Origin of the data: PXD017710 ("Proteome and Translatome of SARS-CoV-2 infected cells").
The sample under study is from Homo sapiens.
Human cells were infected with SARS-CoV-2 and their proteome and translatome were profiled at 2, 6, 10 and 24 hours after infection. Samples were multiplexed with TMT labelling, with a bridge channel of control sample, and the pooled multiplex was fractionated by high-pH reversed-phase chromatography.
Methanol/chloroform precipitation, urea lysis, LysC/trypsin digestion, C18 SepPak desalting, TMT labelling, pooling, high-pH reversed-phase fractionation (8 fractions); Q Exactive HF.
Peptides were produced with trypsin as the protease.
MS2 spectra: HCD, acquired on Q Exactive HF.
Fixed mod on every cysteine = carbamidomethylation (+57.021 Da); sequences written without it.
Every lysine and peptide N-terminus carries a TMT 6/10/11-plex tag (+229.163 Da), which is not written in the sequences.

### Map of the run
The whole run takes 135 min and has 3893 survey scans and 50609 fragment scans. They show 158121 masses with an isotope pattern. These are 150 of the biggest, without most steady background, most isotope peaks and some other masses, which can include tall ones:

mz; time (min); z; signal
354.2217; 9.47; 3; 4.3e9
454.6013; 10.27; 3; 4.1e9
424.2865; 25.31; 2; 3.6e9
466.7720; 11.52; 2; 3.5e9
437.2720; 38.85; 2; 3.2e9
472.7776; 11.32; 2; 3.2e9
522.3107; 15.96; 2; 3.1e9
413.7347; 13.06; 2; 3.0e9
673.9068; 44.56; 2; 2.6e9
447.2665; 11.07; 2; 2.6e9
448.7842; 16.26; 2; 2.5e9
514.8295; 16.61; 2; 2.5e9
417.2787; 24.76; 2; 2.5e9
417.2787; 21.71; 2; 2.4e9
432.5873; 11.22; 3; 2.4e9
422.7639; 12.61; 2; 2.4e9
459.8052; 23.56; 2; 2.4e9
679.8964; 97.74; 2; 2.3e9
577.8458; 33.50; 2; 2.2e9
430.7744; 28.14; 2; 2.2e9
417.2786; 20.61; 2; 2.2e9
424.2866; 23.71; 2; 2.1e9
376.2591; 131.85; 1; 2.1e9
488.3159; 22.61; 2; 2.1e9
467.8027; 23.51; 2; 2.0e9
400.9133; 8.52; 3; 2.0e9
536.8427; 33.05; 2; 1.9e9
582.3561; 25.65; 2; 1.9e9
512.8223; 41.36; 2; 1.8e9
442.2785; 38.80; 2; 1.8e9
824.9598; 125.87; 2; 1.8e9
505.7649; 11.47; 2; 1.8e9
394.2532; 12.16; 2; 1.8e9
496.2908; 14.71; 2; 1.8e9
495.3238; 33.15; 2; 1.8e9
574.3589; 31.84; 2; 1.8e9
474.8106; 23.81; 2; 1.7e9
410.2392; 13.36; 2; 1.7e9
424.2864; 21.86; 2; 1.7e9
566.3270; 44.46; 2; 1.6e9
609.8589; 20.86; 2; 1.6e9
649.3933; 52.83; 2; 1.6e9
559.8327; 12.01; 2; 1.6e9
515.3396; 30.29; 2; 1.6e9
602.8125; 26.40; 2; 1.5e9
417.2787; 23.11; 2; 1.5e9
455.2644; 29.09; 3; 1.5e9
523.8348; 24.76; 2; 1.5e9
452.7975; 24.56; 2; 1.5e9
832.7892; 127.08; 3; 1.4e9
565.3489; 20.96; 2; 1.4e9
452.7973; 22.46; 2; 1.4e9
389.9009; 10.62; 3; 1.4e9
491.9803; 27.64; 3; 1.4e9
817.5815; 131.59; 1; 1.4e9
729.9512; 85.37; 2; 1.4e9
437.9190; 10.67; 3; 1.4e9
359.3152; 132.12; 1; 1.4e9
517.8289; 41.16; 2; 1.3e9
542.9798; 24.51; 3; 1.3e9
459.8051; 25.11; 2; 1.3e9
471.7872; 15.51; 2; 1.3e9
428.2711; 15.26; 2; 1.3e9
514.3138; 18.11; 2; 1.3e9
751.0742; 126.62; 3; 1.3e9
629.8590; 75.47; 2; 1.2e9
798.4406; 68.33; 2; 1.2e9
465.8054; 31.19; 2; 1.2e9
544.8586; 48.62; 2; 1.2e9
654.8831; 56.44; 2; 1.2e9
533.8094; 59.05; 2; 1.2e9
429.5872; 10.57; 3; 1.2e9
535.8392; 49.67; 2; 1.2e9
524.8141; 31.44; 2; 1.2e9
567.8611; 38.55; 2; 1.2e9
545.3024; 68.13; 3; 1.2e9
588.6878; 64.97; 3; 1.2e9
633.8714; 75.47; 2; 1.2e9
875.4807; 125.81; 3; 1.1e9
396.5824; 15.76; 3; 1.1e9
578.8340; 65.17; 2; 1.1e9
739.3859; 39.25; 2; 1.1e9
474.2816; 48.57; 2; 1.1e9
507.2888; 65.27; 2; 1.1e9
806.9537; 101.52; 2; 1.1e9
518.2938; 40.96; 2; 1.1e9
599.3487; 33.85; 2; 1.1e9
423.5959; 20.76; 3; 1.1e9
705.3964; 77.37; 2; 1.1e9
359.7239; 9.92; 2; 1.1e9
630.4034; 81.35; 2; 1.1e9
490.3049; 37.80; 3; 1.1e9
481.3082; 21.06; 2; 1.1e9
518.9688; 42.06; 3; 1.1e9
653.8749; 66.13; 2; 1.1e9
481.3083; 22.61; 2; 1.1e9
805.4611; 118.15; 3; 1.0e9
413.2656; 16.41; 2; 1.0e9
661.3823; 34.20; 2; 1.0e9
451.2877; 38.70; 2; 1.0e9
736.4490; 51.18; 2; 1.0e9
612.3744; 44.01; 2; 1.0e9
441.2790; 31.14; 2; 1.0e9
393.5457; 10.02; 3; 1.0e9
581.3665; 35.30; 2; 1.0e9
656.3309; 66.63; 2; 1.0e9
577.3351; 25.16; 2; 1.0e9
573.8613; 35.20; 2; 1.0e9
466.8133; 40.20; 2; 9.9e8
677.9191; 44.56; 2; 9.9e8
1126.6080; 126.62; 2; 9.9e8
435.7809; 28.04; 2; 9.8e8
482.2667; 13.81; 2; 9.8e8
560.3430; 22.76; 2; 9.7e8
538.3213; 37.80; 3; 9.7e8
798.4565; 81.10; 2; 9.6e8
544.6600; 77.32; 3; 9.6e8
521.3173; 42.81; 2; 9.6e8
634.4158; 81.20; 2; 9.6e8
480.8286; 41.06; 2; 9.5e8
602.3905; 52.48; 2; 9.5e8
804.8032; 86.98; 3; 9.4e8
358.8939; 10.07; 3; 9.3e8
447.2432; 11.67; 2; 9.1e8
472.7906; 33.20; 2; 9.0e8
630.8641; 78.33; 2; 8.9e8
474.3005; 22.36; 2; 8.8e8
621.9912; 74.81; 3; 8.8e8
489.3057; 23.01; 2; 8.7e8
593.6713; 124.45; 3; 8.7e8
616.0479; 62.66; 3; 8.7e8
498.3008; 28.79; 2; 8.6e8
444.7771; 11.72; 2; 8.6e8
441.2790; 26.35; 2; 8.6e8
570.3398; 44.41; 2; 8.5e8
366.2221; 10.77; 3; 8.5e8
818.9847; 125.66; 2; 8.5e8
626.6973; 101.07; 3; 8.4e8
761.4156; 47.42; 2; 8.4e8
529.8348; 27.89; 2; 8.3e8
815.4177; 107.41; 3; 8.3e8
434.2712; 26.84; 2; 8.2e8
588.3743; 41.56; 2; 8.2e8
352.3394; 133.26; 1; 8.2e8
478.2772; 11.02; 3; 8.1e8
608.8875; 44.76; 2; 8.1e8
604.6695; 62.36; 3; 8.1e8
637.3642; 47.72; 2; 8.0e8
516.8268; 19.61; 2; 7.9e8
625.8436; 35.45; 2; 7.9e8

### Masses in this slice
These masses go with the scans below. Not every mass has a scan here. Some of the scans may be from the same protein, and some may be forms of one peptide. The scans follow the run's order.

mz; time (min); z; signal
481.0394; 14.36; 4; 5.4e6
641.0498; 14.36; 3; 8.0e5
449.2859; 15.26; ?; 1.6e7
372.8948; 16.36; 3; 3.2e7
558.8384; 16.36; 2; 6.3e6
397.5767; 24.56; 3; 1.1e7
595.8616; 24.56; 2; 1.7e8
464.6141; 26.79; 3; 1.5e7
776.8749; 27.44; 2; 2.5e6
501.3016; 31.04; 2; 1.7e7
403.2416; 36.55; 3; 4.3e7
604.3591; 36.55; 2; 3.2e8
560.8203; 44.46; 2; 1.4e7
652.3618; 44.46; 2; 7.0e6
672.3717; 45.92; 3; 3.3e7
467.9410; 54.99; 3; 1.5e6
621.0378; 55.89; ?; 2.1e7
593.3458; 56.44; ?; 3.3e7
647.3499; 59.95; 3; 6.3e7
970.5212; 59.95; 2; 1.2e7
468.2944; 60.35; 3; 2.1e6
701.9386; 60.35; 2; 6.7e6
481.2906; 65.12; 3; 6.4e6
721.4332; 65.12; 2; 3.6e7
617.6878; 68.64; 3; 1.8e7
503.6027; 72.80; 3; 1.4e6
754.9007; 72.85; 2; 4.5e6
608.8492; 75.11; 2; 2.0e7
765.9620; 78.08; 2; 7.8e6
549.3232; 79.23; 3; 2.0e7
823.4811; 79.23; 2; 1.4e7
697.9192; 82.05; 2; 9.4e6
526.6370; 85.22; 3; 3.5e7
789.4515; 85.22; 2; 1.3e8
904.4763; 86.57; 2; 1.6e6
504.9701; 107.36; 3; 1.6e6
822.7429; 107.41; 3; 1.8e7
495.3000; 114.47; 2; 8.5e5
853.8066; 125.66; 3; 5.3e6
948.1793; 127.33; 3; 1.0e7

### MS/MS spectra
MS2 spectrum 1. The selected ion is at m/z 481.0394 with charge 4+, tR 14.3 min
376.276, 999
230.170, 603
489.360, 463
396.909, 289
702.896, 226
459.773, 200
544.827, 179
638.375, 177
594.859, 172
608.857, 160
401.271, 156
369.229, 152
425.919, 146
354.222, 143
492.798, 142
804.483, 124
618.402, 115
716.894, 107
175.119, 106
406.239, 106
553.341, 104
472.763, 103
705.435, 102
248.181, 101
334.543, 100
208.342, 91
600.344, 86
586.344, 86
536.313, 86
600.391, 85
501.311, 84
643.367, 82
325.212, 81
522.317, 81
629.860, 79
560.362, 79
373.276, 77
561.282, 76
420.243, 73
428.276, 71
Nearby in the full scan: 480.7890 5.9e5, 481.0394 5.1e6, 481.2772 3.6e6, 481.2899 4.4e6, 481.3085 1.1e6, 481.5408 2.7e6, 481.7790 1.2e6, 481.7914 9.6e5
Leading candidate: KREESQSEIK [near certain, 99%]
Fragment ions:
230.170	whole tag
334.543	b4^3
376.276	y1
406.239	b6^3
428.276	b3-NH3^2
489.360	y2
492.798	b4-NH3^2
501.311	b4^2
536.313	b5-NH3^2
544.827	b5^2
600.344	b6-NH3^2
600.391	y3-H2O
608.857	b6^2
618.402	y3
643.367	b7-H2O^2
705.435	y4
716.894	b8^2

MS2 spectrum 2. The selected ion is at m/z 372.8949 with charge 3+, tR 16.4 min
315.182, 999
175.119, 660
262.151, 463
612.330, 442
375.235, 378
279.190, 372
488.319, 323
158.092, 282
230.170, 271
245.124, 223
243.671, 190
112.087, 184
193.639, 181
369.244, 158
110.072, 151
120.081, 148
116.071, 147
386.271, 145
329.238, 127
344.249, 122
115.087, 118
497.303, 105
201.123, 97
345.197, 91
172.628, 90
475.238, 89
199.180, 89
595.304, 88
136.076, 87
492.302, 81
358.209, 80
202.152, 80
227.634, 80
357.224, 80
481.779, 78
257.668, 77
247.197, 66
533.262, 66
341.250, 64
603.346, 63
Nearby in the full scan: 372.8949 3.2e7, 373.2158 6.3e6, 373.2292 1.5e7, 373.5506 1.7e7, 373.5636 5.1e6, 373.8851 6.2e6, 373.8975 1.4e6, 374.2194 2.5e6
Leading candidate: RQDLLSR [near certain, 99%]
Fragment ions:
112.087	R-NH3 immonium
158.092	y1-NH3
175.119	y1
193.639	b1^2
201.123	int. LS
230.170	whole tag
245.124	y2-NH3
257.668	b2^2
262.151	y2
315.182	b3^2
357.224	y3-H2O
358.209	y3-NH3
375.235	y3
386.271	b1
488.319	y4
497.303	b2-NH3
603.346	y5
612.330	b3-NH3

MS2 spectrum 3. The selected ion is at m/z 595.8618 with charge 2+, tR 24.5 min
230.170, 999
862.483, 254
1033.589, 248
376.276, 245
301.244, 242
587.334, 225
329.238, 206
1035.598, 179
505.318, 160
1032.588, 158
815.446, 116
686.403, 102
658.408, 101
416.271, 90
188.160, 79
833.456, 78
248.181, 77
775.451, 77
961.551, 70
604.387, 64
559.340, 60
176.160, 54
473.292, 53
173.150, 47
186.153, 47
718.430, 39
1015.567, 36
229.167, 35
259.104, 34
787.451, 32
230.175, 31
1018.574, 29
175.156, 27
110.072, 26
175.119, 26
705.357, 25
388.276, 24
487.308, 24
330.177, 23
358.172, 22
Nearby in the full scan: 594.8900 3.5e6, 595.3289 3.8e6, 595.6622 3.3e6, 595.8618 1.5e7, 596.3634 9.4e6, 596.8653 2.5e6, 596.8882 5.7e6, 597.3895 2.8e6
Leading candidate: VSGNVEK [near certain, 99%]
Fragment ions:
230.170	whole tag
259.104	int. SGN
301.244	a1
329.238	b1
358.172	int. SGNV
376.276	y1
388.276	a2
416.271	b2
473.292	b3
487.308	y2-H2O
505.318	y2
559.340	a4
587.334	b4
604.387	y3
658.408	a5
686.403	b5
718.430	y4
775.451	y5
787.451	a6
815.446	b6
862.483	y6

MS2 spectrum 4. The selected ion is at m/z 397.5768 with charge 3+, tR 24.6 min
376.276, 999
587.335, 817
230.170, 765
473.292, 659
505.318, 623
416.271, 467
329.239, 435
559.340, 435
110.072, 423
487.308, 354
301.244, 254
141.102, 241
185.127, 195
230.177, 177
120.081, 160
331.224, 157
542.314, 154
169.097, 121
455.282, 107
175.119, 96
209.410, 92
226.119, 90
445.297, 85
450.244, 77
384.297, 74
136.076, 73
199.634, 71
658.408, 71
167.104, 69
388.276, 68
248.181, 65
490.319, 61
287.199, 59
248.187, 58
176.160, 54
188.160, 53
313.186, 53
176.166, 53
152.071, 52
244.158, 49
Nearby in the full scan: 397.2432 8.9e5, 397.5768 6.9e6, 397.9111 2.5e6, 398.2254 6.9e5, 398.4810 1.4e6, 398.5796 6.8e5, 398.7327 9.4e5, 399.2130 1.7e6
The same neutral mass as scan 3, in a different charge state and at about the same time. Recurring here: that scan's b1, b2, b3, b4, y1 and y2.
Leading candidate: VSGNVEK [near certain, 99%]
Fragment ions:
230.170	whole tag
244.158	y2-H2O^2
301.244	a1
329.239	b1
376.276	y1
388.276	a2
416.271	b2
445.297	a3
455.282	b3-H2O
473.292	b3
487.308	y2-H2O
505.318	y2
559.340	a4
587.335	b4

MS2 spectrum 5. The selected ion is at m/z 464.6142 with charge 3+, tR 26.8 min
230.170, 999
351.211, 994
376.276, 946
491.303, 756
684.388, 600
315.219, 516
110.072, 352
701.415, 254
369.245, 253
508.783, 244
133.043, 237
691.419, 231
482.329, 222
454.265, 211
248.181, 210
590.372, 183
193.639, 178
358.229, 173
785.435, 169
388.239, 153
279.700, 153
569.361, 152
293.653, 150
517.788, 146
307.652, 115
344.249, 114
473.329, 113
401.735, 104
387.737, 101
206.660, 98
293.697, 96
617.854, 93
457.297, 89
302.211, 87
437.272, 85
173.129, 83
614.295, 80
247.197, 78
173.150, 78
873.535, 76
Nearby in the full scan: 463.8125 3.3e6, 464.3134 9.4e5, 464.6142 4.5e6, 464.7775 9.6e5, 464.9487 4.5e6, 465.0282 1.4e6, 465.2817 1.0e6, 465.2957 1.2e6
Leading candidate: RLSDTVDK [near certain, 99%]
Fragment ions:
193.639	b1^2
230.170	whole tag
293.697	b3^2
351.211	b4^2
376.276	y1
401.735	b5^2
482.329	b2-NH3
491.303	y2
508.783	b7^2
569.361	b3-NH3
590.372	y3
684.388	b4-NH3
691.419	y4
701.415	b4
785.435	b5-NH3

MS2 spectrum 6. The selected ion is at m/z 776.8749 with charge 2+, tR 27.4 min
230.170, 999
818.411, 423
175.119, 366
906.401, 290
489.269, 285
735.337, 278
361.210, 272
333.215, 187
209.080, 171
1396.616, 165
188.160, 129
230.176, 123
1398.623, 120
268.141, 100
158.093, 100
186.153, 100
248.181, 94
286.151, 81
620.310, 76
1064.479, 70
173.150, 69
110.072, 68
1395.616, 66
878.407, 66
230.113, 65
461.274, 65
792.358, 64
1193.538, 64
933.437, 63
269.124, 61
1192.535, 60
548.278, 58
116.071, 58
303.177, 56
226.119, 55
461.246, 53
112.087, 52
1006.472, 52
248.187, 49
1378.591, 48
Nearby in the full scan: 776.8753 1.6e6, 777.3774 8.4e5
Leading candidate: MQMDGNVSGTQR [near certain, 99%]
Fragment ions:
112.087	R-NH3 immonium
158.093	y1-NH3
175.119	y1
230.113	int. TQ
230.170	whole tag
286.151	y2-NH3
303.177	y2
333.215	a1
361.210	b1
461.246	y4
461.274	a2
489.269	b2
548.278	y5
620.310	b3
735.337	b4
792.358	b5
818.411	y8
878.407	a6
906.401	b6
933.437	y9
1064.479	y10
1192.535	y11
1193.538	y11 13C

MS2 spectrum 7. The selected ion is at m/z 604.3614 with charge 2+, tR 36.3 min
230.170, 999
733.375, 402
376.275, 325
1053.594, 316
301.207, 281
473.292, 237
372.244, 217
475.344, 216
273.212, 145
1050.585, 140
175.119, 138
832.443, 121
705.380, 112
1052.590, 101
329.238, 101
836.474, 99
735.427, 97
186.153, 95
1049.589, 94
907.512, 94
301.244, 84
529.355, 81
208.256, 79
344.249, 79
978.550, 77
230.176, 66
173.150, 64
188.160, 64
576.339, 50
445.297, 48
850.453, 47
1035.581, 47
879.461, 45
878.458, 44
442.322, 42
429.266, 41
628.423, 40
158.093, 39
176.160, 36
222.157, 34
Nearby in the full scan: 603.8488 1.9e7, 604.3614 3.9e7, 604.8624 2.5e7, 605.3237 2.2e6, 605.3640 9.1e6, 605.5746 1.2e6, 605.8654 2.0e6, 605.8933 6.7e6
Leading candidate: AATMEVK [near certain, 98%]
Fragment ions:
230.170	whole tag
273.212	a1
301.207	b1
344.249	a2
372.244	b2
376.275	y1
445.297	a3
473.292	b3
475.344	y2
705.380	a5
733.375	b5
735.427	y4
832.443	b6
836.474	y5
907.512	y6

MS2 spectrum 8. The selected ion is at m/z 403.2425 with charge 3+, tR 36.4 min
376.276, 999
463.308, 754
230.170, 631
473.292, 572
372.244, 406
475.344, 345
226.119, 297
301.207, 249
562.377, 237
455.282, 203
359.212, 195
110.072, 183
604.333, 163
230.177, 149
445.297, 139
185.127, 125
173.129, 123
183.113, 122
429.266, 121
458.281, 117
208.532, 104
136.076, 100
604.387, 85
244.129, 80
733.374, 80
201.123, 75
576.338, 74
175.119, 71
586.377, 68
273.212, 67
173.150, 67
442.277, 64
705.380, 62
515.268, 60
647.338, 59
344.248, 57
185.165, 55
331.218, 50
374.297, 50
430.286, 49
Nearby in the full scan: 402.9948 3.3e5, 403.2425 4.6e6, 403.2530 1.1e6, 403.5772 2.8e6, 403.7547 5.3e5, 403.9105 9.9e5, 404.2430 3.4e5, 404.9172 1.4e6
Same neutral mass as scan 7, in a different charge state and at about the same time. Shared peaks include scan 7's b1, b2, b3, b5, y1 and y2.
Leading candidate: AATMEVK [near certain, 99%]
Fragment ions:
230.170	whole tag
273.212	a1
301.207	b1
344.248	a2
359.212	y4-H2O^2
372.244	b2
376.276	y1
445.297	a3
455.282	b3-H2O
473.292	b3
475.344	y2
576.338	a4
586.377	y3-H2O
604.333	b4
604.387	y3
705.380	a5
733.374	b5

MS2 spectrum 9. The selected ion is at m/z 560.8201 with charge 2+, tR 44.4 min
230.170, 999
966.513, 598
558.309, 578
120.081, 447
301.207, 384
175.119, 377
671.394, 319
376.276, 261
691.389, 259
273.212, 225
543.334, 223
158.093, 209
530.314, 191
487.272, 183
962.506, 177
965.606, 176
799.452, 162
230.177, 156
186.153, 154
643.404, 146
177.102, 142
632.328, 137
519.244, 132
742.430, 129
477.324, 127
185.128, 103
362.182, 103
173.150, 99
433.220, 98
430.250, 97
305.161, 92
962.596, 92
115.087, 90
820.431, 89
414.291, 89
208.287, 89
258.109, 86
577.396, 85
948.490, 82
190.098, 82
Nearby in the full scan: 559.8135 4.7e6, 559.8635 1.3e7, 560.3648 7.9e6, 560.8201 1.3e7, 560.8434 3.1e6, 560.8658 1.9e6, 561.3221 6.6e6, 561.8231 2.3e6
Leading candidate: AEGAIAGFR [near certain, 99%]
Fragment ions:
120.081	F immonium
158.093	y1-NH3
175.119	y1
185.128	int. AI
230.170	whole tag
258.109	int. EGA
273.212	a1
301.207	b1
305.161	y2-NH3
362.182	y3-NH3
430.250	b2
433.220	y4-NH3
487.272	b3
530.314	a4
558.309	b4
671.394	b5
691.389	y7
742.430	b6
799.452	b7
820.431	y8

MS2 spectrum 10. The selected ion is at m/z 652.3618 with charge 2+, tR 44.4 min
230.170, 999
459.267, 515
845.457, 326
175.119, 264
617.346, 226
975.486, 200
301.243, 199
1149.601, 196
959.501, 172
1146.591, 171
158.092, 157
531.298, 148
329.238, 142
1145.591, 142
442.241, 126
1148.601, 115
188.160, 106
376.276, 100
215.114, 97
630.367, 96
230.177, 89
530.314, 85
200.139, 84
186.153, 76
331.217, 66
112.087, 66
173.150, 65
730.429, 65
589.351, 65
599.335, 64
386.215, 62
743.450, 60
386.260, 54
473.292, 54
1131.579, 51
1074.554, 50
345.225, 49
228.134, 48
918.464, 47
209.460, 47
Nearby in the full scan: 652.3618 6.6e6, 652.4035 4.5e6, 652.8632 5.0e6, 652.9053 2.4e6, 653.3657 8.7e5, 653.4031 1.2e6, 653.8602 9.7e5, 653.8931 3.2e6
Leading candidate: VGSGSLDNLGR [near certain, 99%]
Fragment ions:
112.087	R-NH3 immonium
158.092	y1-NH3
175.119	y1
200.139	int. NL-CO
215.114	y2-NH3
228.134	int. NL
230.170	whole tag
301.243	a1
329.238	b1
345.225	y3
386.260	b2
442.241	y4-NH3
459.267	y4
473.292	b3
530.314	b4
589.351	a5
599.335	b5-H2O
617.346	b5
730.429	b6
845.457	b7
918.464	y9
959.501	b8
975.486	y10

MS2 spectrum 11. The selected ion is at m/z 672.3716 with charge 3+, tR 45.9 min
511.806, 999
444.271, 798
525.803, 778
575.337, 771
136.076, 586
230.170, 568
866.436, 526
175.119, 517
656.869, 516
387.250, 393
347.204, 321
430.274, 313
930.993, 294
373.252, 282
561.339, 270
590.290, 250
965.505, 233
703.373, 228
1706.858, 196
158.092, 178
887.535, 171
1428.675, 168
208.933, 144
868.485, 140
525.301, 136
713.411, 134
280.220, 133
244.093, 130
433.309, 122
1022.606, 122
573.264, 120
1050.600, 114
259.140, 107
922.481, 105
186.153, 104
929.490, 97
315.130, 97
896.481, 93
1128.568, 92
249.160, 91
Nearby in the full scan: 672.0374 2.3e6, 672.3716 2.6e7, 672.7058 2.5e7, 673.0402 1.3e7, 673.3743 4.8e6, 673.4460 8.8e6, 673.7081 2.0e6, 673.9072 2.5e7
Leading candidate: KGENYVYINEATR [near certain, 99%]
Fragment ions:
136.076	Y immonium
158.092	y1-NH3
175.119	y1
230.170	whole tag
244.093	int. EN
259.140	y2-NH3
315.130	int. NEA
347.204	y3
387.250	b3^2
444.271	b4^2
525.803	b5^2
573.264	y5-NH3
575.337	b6^2
590.290	y5
656.869	b7^2
703.373	y6
713.411	b8^2
866.436	y7
887.535	b4
965.505	y8
1022.606	a5
1050.600	b5
1128.568	y9
1428.675	y12

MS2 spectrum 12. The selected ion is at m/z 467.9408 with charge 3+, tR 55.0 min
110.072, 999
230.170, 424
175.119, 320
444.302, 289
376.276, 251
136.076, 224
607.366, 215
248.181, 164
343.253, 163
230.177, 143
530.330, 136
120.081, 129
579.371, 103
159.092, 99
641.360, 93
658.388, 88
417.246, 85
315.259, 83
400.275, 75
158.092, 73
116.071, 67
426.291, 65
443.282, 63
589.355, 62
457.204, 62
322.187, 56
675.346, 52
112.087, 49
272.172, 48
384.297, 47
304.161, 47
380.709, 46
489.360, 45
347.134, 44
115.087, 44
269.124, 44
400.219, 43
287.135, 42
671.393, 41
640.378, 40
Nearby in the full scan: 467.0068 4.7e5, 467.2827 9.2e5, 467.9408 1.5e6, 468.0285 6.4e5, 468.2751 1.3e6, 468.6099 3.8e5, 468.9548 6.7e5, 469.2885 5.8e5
Leading candidate: LTYHQLLER [near certain, 99%]
Fragment ions:
110.072	H immonium
112.087	R-NH3 immonium
136.076	Y immonium
158.092	y1-NH3
175.119	y1
230.170	whole tag
287.135	y2-NH3
304.161	y2
315.259	a1
343.253	b1
400.219	y3-NH3
417.246	y3
426.291	b2-H2O
444.302	b2
530.330	y4
579.371	a3
589.355	b3-H2O
607.366	b3
640.378	y5-H2O
641.360	y5-NH3
658.388	y5

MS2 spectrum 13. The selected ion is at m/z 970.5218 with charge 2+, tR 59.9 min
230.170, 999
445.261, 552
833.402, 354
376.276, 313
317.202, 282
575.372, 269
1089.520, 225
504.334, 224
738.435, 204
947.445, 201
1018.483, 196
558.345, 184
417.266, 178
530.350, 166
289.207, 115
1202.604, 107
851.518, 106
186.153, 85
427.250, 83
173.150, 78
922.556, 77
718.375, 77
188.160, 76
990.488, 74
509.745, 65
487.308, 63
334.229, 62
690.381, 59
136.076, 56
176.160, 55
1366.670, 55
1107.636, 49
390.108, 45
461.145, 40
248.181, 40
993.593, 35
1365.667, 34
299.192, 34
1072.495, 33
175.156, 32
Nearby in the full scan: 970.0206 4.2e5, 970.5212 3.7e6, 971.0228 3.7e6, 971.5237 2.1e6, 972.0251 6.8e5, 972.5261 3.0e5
Leading candidate: SQICDNAALYAQK [near certain, 99%]
Fragment ions:
136.076	Y immonium
230.170	whole tag
289.207	a1
317.202	b1
376.276	y1
390.108	int. CDN
417.266	a2
427.250	b2-H2O
445.261	b2
461.145	int. CDNA
487.308	y2-NH3
504.334	y2
530.350	a3
558.345	b3
575.372	y3
690.381	a4
718.375	b4
738.435	y4
833.402	b5
851.518	y5
922.556	y6
947.445	b6
990.488	a7
993.593	y7
1018.483	b7
1072.495	b8-NH3
1089.520	b8
1107.636	y8
1202.604	b9
1365.667	b10
1366.670	b10 13C

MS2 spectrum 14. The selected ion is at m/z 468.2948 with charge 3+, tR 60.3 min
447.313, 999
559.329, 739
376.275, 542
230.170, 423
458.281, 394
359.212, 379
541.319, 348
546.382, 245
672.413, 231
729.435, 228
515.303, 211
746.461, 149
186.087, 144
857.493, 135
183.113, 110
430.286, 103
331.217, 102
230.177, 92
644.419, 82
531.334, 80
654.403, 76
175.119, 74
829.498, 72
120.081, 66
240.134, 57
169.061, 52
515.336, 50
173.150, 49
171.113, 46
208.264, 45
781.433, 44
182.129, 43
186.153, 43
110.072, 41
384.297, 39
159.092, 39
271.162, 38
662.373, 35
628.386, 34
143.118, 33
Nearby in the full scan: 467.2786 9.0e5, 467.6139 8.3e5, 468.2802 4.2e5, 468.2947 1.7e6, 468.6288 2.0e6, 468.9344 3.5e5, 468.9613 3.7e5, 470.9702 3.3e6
Leading candidate: EVTLGQVAK [near certain, 99%]
Fragment ions:
143.118	int. LG-CO
171.113	int. LG
186.087	int. GQ
230.170	whole tag
331.217	a1
359.212	b1
376.275	y1
430.286	a2
447.313	y2
458.281	b2
531.334	a3
541.319	b3-H2O
546.382	y3
559.329	b3
644.419	a4
654.403	b4-H2O
672.413	b4
729.435	b5
829.498	a6
857.493	b6

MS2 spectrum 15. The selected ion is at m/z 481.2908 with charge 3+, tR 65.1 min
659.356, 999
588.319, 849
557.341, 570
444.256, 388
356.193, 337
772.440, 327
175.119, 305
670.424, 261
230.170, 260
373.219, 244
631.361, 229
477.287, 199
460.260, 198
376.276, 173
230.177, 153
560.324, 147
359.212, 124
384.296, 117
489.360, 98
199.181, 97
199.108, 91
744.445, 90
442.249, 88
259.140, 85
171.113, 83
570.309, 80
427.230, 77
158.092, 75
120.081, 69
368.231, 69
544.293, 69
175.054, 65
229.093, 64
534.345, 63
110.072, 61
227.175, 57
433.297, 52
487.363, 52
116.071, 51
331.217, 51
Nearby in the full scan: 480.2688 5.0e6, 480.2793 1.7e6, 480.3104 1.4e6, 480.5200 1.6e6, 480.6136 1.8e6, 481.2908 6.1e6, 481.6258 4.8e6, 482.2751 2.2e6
Leading candidate: ETQALILAPTR [near certain, 99%]
Fragment ions:
158.092	y1-NH3
171.113	int. PT-CO
175.119	y1
199.108	int. PT
199.181	int. LI-CO
227.175	int. LI
230.170	whole tag
259.140	y2-NH3
331.217	a1
356.193	y3-NH3
359.212	b1
373.219	y3
427.230	y4-NH3
442.249	b2-H2O
444.256	y4
460.260	b2
557.341	y5
560.324	a3
570.309	b3-H2O
588.319	b3
631.361	a4
659.356	b4
670.424	y6
744.445	a5
772.440	b5

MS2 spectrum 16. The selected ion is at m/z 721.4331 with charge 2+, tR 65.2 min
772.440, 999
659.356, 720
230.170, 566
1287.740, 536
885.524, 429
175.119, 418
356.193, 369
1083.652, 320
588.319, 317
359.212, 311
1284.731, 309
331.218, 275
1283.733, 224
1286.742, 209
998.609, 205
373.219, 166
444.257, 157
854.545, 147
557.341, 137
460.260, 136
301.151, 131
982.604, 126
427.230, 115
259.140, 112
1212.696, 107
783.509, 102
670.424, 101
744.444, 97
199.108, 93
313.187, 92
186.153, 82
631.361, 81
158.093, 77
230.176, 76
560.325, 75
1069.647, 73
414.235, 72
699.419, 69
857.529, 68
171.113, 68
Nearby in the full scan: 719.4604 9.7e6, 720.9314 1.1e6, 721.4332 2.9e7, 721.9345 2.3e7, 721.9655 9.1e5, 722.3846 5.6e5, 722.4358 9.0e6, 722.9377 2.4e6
Same neutral mass as scan 15, in a different charge state and at about the same time. The peaks in common include scan 15's b3, b4, b5, y1, y3, y4, y5 and y6.
Leading candidate: ETQALILAPTR [near certain, 99%]
Fragment ions:
158.093	y1-NH3
171.113	int. PT-CO
175.119	y1
199.108	int. PT
230.170	whole tag
259.140	y2-NH3
301.151	int. TQA
313.187	int. QAL
331.218	a1
356.193	y3-NH3
359.212	b1
373.219	y3
414.235	int. TQAL
427.230	y4-NH3
444.257	y4
460.260	b2
557.341	y5
560.325	a3
588.319	b3
631.361	a4
659.356	b4
670.424	y6
744.444	a5
772.440	b5
783.509	y7
854.545	y8
857.529	a6
885.524	b6
982.604	y9
998.609	b7
1069.647	b8
1083.652	y10

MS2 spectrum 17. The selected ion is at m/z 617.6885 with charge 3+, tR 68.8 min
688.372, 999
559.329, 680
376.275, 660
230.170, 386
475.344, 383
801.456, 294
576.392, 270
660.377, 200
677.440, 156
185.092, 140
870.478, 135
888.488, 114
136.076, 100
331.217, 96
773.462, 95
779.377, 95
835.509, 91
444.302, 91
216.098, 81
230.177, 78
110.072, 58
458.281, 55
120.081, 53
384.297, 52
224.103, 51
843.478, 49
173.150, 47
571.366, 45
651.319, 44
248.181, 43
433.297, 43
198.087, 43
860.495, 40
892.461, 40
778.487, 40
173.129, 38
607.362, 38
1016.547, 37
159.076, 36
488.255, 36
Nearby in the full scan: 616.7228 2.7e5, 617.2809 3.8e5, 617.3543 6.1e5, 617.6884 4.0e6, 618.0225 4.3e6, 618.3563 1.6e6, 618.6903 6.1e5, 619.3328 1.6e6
Leading candidate: TLDELSQGTTTVK [near certain, 99%]
Fragment ions:
159.076	int. GT
198.087	int. SQ-H2O
216.098	int. SQ
230.170	whole tag
331.217	b1
376.275	y1
444.302	b2
475.344	y2
559.329	b3
576.392	y3
660.377	a4
677.440	y4
688.372	b4
773.462	a5
778.487	y5
801.456	b5
835.509	y6
860.495	a6
870.478	b6-H2O
888.488	b6
1016.547	b7

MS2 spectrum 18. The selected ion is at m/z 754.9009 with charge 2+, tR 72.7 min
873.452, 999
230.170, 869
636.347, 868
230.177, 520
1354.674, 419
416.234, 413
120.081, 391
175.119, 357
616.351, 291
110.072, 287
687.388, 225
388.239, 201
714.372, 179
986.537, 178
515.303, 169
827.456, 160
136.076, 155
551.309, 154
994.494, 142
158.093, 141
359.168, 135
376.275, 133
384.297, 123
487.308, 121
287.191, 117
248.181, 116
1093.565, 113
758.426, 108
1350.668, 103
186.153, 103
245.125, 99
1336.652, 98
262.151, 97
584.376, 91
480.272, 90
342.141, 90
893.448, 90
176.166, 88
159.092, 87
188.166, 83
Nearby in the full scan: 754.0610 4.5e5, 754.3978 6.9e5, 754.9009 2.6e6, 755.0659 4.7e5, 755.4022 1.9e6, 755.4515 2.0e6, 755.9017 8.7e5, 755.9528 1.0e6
Leading candidate: GEVTAADLFNSR [near certain, 99%]
Fragment ions:
120.081	F immonium
158.093	y1-NH3
175.119	y1
230.170	whole tag
245.125	y2-NH3
262.151	y2
287.191	b1
359.168	y3-NH3
388.239	a2
416.234	b2
487.308	a3
515.303	b3
616.351	b4
636.347	y5
687.388	b5
758.426	b6
873.452	b7
893.448	y8
986.537	b8
994.494	y9
1093.565	y10

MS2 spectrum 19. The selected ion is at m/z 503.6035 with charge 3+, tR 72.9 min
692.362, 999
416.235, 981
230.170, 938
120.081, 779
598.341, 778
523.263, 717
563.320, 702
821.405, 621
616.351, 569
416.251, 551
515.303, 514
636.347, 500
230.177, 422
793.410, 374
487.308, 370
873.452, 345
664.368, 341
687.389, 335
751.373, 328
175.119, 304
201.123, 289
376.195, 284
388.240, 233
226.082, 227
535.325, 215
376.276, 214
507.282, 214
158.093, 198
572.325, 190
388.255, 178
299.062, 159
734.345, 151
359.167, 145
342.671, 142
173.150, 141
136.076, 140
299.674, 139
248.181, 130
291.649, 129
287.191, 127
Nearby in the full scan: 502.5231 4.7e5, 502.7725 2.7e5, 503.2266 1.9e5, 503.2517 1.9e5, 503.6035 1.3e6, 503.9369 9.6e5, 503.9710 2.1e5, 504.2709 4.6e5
The same neutral mass as scan 18, at another charge and at about the same time. The peaks in common include scan 18's b1, b2, b3, b4, b5, b7, y1 and y5.
Leading candidate: GEVTAADLFNSR [near certain, 99%]
Fragment ions:
120.081	F immonium
158.093	y1-NH3
175.119	y1
201.123	int. VT
230.170	whole tag
287.191	b1
359.167	y3-NH3
376.195	y3
388.240	a2
416.235	b2
487.308	a3
515.303	b3
523.263	y4
598.341	b4-H2O
616.351	b4
636.347	y5
687.389	b5
734.345	y6-NH3
751.373	y6
873.452	b7

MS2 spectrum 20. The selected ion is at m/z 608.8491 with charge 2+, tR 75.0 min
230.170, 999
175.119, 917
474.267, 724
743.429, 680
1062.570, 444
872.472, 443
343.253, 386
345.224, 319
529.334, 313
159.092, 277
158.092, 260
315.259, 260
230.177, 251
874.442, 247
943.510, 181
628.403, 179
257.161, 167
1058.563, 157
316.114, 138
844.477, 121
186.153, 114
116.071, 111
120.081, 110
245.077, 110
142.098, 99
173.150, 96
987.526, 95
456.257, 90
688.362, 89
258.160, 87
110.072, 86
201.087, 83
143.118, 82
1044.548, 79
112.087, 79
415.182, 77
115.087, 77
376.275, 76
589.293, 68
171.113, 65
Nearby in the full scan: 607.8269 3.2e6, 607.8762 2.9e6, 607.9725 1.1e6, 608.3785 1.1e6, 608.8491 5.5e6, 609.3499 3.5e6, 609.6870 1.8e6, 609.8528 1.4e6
Leading candidate: LWVDEAVR [near certain, 99%]
Fragment ions:
112.087	R-NH3 immonium
143.118	int. AV-CO
158.092	y1-NH3
159.092	W immonium
171.113	int. AV
175.119	y1
201.087	int. EA
230.170	whole tag
245.077	int. DE
257.161	y2-NH3
315.259	a1
316.114	int. DEA
343.253	b1
345.224	y3
415.182	int. VDEA
456.257	y4-H2O
474.267	y4
529.334	b2
589.293	y5
628.403	b3
688.362	y6
743.429	b4
844.477	a5
872.472	b5
874.442	y7
943.510	b6

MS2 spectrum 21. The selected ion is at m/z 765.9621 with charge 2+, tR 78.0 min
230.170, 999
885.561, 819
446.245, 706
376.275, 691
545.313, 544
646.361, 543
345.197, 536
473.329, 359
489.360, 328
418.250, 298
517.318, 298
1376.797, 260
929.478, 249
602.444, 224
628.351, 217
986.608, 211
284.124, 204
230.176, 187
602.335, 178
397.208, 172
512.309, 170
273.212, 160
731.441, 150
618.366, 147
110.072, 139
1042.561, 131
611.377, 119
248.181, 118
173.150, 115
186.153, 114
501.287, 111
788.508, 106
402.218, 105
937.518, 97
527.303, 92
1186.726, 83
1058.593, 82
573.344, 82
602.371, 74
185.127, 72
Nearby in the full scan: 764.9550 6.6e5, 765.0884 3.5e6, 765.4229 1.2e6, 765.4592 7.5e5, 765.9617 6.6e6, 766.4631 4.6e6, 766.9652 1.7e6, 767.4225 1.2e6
Leading candidate: DTVTPGELLK [near certain, 99%]
Fragment ions:
230.170	whole tag
284.124	int. PGE
345.197	b1
376.275	y1
397.208	int. PGEL
418.250	a2
446.245	b2
489.360	y2
517.318	a3
527.303	b3-H2O
545.313	b3
602.444	y3
618.366	a4
628.351	b4-H2O
646.361	b4
788.508	y5
885.561	y6
929.478	b7
986.608	y7
1042.561	b8
1186.726	y9

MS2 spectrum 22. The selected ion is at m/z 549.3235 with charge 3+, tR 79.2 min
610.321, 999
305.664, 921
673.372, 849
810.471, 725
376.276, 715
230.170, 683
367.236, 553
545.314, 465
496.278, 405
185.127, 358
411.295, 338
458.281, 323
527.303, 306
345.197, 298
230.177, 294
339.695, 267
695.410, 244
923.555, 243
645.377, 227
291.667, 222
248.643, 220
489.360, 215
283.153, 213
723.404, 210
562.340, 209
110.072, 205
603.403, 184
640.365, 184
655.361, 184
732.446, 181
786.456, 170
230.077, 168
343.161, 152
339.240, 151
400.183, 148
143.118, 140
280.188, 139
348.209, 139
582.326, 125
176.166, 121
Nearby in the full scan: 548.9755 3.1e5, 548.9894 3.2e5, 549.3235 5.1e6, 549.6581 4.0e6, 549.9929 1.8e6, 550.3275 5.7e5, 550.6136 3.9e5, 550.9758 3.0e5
Leading candidate: DLSQLQENLK [near certain, 99%]
Fragment ions:
230.170	whole tag
345.197	b1
376.276	y1
458.281	b2
489.360	y2
527.303	b3-H2O
545.314	b3
603.403	y3
645.377	a4
655.361	b4-H2O
673.372	b4
732.446	y4
786.456	b5

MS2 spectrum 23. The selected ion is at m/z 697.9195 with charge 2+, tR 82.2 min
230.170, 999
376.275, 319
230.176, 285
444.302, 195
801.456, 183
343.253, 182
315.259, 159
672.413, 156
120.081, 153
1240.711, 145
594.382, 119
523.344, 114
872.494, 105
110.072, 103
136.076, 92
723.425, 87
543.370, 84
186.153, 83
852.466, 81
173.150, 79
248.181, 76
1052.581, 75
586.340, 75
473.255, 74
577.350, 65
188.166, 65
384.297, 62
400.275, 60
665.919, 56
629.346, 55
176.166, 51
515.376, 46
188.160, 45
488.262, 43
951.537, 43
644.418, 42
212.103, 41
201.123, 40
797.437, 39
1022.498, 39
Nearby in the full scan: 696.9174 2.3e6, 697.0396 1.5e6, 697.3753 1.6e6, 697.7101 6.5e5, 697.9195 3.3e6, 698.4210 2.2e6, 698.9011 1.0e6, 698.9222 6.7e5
Leading candidate: LTVEEAFK [near certain, 99%]
Fragment ions:
120.081	F immonium
201.123	int. TV
230.170	whole tag
315.259	a1
343.253	b1
376.275	y1
444.302	b2
515.376	a3
523.344	y2
543.370	b3
577.350	y3-NH3
594.382	y3
644.418	a4
672.413	b4
723.425	y4
801.456	b5
852.466	y5
872.494	b6
951.537	y6
1052.581	y7

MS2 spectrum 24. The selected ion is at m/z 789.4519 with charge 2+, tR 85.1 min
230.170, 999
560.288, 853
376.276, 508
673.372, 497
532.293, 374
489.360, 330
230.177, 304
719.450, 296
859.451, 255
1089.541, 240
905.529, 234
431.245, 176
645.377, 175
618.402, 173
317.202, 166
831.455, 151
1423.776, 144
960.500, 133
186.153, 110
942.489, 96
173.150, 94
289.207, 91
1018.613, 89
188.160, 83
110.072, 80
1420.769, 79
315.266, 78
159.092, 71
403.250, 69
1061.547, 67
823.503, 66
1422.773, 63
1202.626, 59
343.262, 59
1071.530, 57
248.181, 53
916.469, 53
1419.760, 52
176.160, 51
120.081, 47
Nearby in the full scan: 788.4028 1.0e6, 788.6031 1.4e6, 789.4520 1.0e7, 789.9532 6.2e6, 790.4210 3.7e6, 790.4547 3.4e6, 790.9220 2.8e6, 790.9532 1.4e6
Leading candidate: SNELWTEIK [near certain, 99%]
Fragment ions:
159.092	W immonium
230.170	whole tag
289.207	a1
317.202	b1
376.276	y1
403.250	a2
431.245	b2
489.360	y2
532.293	a3
560.288	b3
618.402	y3
645.377	a4
673.372	b4
719.450	y4
831.455	a5
859.451	b5
905.529	y5
942.489	b6-H2O
960.500	b6
1018.613	y6
1061.547	a7
1071.530	b7-H2O
1089.541	b7
1202.626	b8

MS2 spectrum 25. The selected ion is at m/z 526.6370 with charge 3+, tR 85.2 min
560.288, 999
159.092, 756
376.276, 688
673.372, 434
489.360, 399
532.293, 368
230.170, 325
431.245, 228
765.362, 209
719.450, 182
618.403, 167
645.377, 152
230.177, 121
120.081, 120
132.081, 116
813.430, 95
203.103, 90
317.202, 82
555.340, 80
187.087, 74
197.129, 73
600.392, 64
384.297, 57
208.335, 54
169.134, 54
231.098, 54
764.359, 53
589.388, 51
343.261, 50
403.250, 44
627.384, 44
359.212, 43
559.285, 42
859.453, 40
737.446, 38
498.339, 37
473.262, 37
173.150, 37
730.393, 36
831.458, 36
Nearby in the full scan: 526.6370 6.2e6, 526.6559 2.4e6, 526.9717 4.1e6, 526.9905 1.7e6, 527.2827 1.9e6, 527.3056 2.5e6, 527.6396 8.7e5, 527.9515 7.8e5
Same neutral mass as scan 24, in a different charge state and at about the same time. Recurring here: that scan's b2, b3, b4, b5, y1, y2, y3 and y4.
Leading candidate: SNELWTEIK [near certain, 99%]
Fragment ions:
159.092	W immonium
203.103	int. TE-CO
230.170	whole tag
231.098	int. TE
317.202	b1
376.276	y1
403.250	a2
431.245	b2
489.360	y2
532.293	a3
560.288	b3
600.392	y3-H2O
618.403	y3
645.377	a4
673.372	b4
719.450	y4
831.458	a5
859.453	b5

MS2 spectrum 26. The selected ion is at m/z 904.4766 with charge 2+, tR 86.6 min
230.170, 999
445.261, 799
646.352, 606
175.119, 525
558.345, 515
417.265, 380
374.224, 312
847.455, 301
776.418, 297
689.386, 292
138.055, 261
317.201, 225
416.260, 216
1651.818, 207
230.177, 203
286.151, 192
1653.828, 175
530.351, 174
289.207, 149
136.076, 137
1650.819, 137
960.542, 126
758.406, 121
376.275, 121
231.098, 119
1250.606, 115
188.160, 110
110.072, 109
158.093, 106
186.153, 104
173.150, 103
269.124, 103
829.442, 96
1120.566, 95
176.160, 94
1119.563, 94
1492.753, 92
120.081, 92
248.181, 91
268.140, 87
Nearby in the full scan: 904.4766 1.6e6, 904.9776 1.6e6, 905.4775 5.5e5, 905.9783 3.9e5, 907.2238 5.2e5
Leading candidate: SGAIMSALSDTEIQR [near certain, 99%]
Fragment ions:
158.093	y1-NH3
175.119	y1
230.170	whole tag
231.098	int. TE
286.151	y2-NH3
289.207	a1
317.201	b1
374.224	b2
416.260	y3
417.265	a3
445.261	b3
530.351	a4
558.345	b4
646.352	y5
689.386	b5
758.406	b6-H2O
776.418	b6
829.442	b7-H2O
847.455	b7
960.542	b8
1119.563	y10
1120.566	y10 13C
1250.606	y11

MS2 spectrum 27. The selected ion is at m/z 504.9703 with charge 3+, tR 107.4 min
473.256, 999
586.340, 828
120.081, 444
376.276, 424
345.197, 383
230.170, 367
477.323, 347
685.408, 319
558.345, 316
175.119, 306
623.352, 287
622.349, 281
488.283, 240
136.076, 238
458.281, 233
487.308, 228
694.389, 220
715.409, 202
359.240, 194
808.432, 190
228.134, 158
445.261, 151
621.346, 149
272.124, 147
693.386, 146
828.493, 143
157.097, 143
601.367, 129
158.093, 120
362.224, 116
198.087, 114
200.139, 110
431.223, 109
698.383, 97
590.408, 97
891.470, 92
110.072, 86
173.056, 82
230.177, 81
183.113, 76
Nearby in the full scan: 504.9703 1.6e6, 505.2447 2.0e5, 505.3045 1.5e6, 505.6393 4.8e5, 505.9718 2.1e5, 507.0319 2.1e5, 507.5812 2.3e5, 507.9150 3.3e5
Leading candidate: DQLVLNIEALR [near certain, 99%]
Fragment ions:
158.093	y1-NH3
175.119	y1
200.139	int. LN-CO
228.134	int. LN
230.170	whole tag
345.197	b1
359.240	y3
445.261	a2
473.256	b2
488.283	y4
558.345	a3
586.340	b3
601.367	y5
685.408	b4
698.383	y6-NH3
715.409	y6
828.493	y7

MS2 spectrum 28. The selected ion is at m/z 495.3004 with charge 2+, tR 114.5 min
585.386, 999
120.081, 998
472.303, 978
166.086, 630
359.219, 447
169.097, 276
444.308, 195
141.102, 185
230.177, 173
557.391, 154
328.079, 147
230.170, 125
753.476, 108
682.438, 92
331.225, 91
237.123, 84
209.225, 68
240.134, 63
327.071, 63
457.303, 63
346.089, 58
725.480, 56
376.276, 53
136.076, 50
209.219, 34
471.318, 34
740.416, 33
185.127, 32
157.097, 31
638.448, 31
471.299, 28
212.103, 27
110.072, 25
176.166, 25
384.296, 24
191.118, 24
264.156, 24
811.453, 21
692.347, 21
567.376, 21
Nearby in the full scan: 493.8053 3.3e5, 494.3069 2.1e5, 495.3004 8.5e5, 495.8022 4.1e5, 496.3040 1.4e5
Leading candidate: ELIPAAF [very likely, 90%]
Fragment ions:
120.081	F immonium
141.102	int. PA-CO
166.086	y1
169.097	int. PA
230.170	whole tag
237.123	y2
240.134	int. PAA
331.225	a1
359.219	b1
444.308	a2
472.303	b2
557.391	a3
567.376	b3-H2O
585.386	b3
682.438	b4
725.480	a5
753.476	b5

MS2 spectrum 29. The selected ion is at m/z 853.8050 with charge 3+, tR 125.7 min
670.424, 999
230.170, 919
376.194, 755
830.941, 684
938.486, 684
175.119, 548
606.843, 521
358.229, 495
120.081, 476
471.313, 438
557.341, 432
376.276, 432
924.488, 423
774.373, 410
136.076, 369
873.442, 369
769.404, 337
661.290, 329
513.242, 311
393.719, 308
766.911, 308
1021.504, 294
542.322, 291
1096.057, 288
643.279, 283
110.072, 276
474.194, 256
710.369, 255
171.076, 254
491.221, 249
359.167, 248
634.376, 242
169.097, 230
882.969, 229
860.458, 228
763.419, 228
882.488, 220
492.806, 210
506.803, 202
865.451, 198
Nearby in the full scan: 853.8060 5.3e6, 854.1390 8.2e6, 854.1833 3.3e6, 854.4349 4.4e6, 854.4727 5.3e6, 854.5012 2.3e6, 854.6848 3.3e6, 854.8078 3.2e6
Leading candidate: AAREELLAEFGSGTLDLPALTR [very likely, 90%]
Fragment ions:
120.081	F immonium
175.119	y1
230.170	whole tag
393.719	b5^2
506.803	b7^2
542.322	b8^2
557.341	y5
606.843	b9^2
670.424	y6
769.404	b5-NH3
830.941	y16^2
882.488	b6-NH3

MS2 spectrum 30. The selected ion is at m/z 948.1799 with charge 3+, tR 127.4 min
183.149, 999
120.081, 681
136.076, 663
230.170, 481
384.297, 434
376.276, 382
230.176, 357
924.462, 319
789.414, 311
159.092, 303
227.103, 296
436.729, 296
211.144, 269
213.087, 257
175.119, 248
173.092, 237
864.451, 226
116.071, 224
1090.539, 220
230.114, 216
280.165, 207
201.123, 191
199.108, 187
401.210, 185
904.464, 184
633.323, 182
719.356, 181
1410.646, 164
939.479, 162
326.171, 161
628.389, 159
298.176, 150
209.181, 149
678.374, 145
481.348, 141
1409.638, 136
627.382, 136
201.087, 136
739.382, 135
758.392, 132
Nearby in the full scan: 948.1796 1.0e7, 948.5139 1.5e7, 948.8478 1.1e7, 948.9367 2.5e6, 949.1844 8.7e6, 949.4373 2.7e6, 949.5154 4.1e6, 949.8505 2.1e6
Leading candidate: SMGGAVSAAELLEVGILDEQAVQGLR [toss-up, 60%]; alternatively anything else [toss-up, 40%]
Fragment ions:
175.119	y1
230.170	whole tag
633.323	b5
1090.539	b10

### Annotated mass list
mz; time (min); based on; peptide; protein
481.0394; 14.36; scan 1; KREESQSEIK; PPFIA1
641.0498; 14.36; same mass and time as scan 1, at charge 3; KREESQSEIK; PPFIA1
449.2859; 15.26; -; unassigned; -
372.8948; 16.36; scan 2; RQDLLSR; EPPK1
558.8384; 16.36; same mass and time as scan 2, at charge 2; RQDLLSR; EPPK1
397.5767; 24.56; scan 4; VSGNVEK; CSE1L
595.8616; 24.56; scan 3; VSGNVEK; CSE1L
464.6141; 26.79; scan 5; RLSDTVDK; PPFIA1
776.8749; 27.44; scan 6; MQMDGNVSGTQR; PPFIA1
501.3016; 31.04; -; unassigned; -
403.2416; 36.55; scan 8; AATMEVK; EPPK1
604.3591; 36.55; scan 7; AATMEVK; EPPK1
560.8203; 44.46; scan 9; AEGAIAGFR; EPPK1
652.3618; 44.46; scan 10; VGSGSLDNLGR; PPFIA1
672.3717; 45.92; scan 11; KGENYVYINEATR; EPPK1
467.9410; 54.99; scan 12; LTYHQLLER; EPPK1
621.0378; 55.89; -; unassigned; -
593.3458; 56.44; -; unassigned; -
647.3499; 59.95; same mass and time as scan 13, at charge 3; SQICDNAALYAQK; CSE1L
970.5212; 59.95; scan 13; SQICDNAALYAQK; CSE1L
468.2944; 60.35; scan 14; EVTLGQVAK; EPPK1
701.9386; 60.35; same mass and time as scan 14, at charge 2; EVTLGQVAK; EPPK1
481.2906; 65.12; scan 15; ETQALILAPTR; EIF4A3
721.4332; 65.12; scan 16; ETQALILAPTR; EIF4A3
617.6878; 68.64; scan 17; TLDELSQGTTTVK; EPPK1
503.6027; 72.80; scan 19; GEVTAADLFNSR; EPPK1
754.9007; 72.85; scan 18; GEVTAADLFNSR; EPPK1
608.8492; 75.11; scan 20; LWVDEAVR; EPPK1
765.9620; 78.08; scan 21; DTVTPGELLK; EPPK1
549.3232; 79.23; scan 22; DLSQLQENLK; CCAR1
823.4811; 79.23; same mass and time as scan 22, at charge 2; DLSQLQENLK; CCAR1
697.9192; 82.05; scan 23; LTVEEAFK; EPPK1
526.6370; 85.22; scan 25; SNELWTEIK; CSE1L
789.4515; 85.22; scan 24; SNELWTEIK; CSE1L
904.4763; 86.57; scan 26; SGAIMSALSDTEIQR; PPFIA1 (or a close relative)
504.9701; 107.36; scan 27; DQLVLNIEALR; PPFIA1
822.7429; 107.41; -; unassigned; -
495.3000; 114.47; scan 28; ELIPAAF; EPPK1
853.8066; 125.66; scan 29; AAREELLAEFGSGTLDLPALTR; EPPK1
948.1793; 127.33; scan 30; SMGGAVSAAELLEVGILDEQAVQGLR (uncertain); EPPK1, if the peptide is right

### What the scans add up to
- Scans 1, 5, 6, 10, 26 and 27: 6 peptides of Liprin-alpha-1 (PPFIA1, Q13136). These scans cover residues 446-453, 498-508, 664-674, 907-921, 1037-1046 and 1180-1191 of its 1202 residues. 1 of the peptides could also come from a close relative.
- Scans 2, 7, 8, 9, 11, 12, 14, 17, 18, 19, 20, 21, 23, 28 and 29: 13 peptides of Epiplakin (EPPK1, P58107). These scans cover residues 209-217, 337-344, 565-574, 858-866, 1004-1012, 1543-1555, 1623-1630, 1762-1774, 1852-1863, 1920-1926, 2468-2474, 2519-2525 and 2548-2569 of its 5088 residues. Scan 30 may belong here too.
- Scans 3, 4, 13, 24 and 25: 3 peptides of Exportin-2 (CSE1L, P55060). These scans cover residues 166-174, 269-281 and 833-839 of its 971 residues.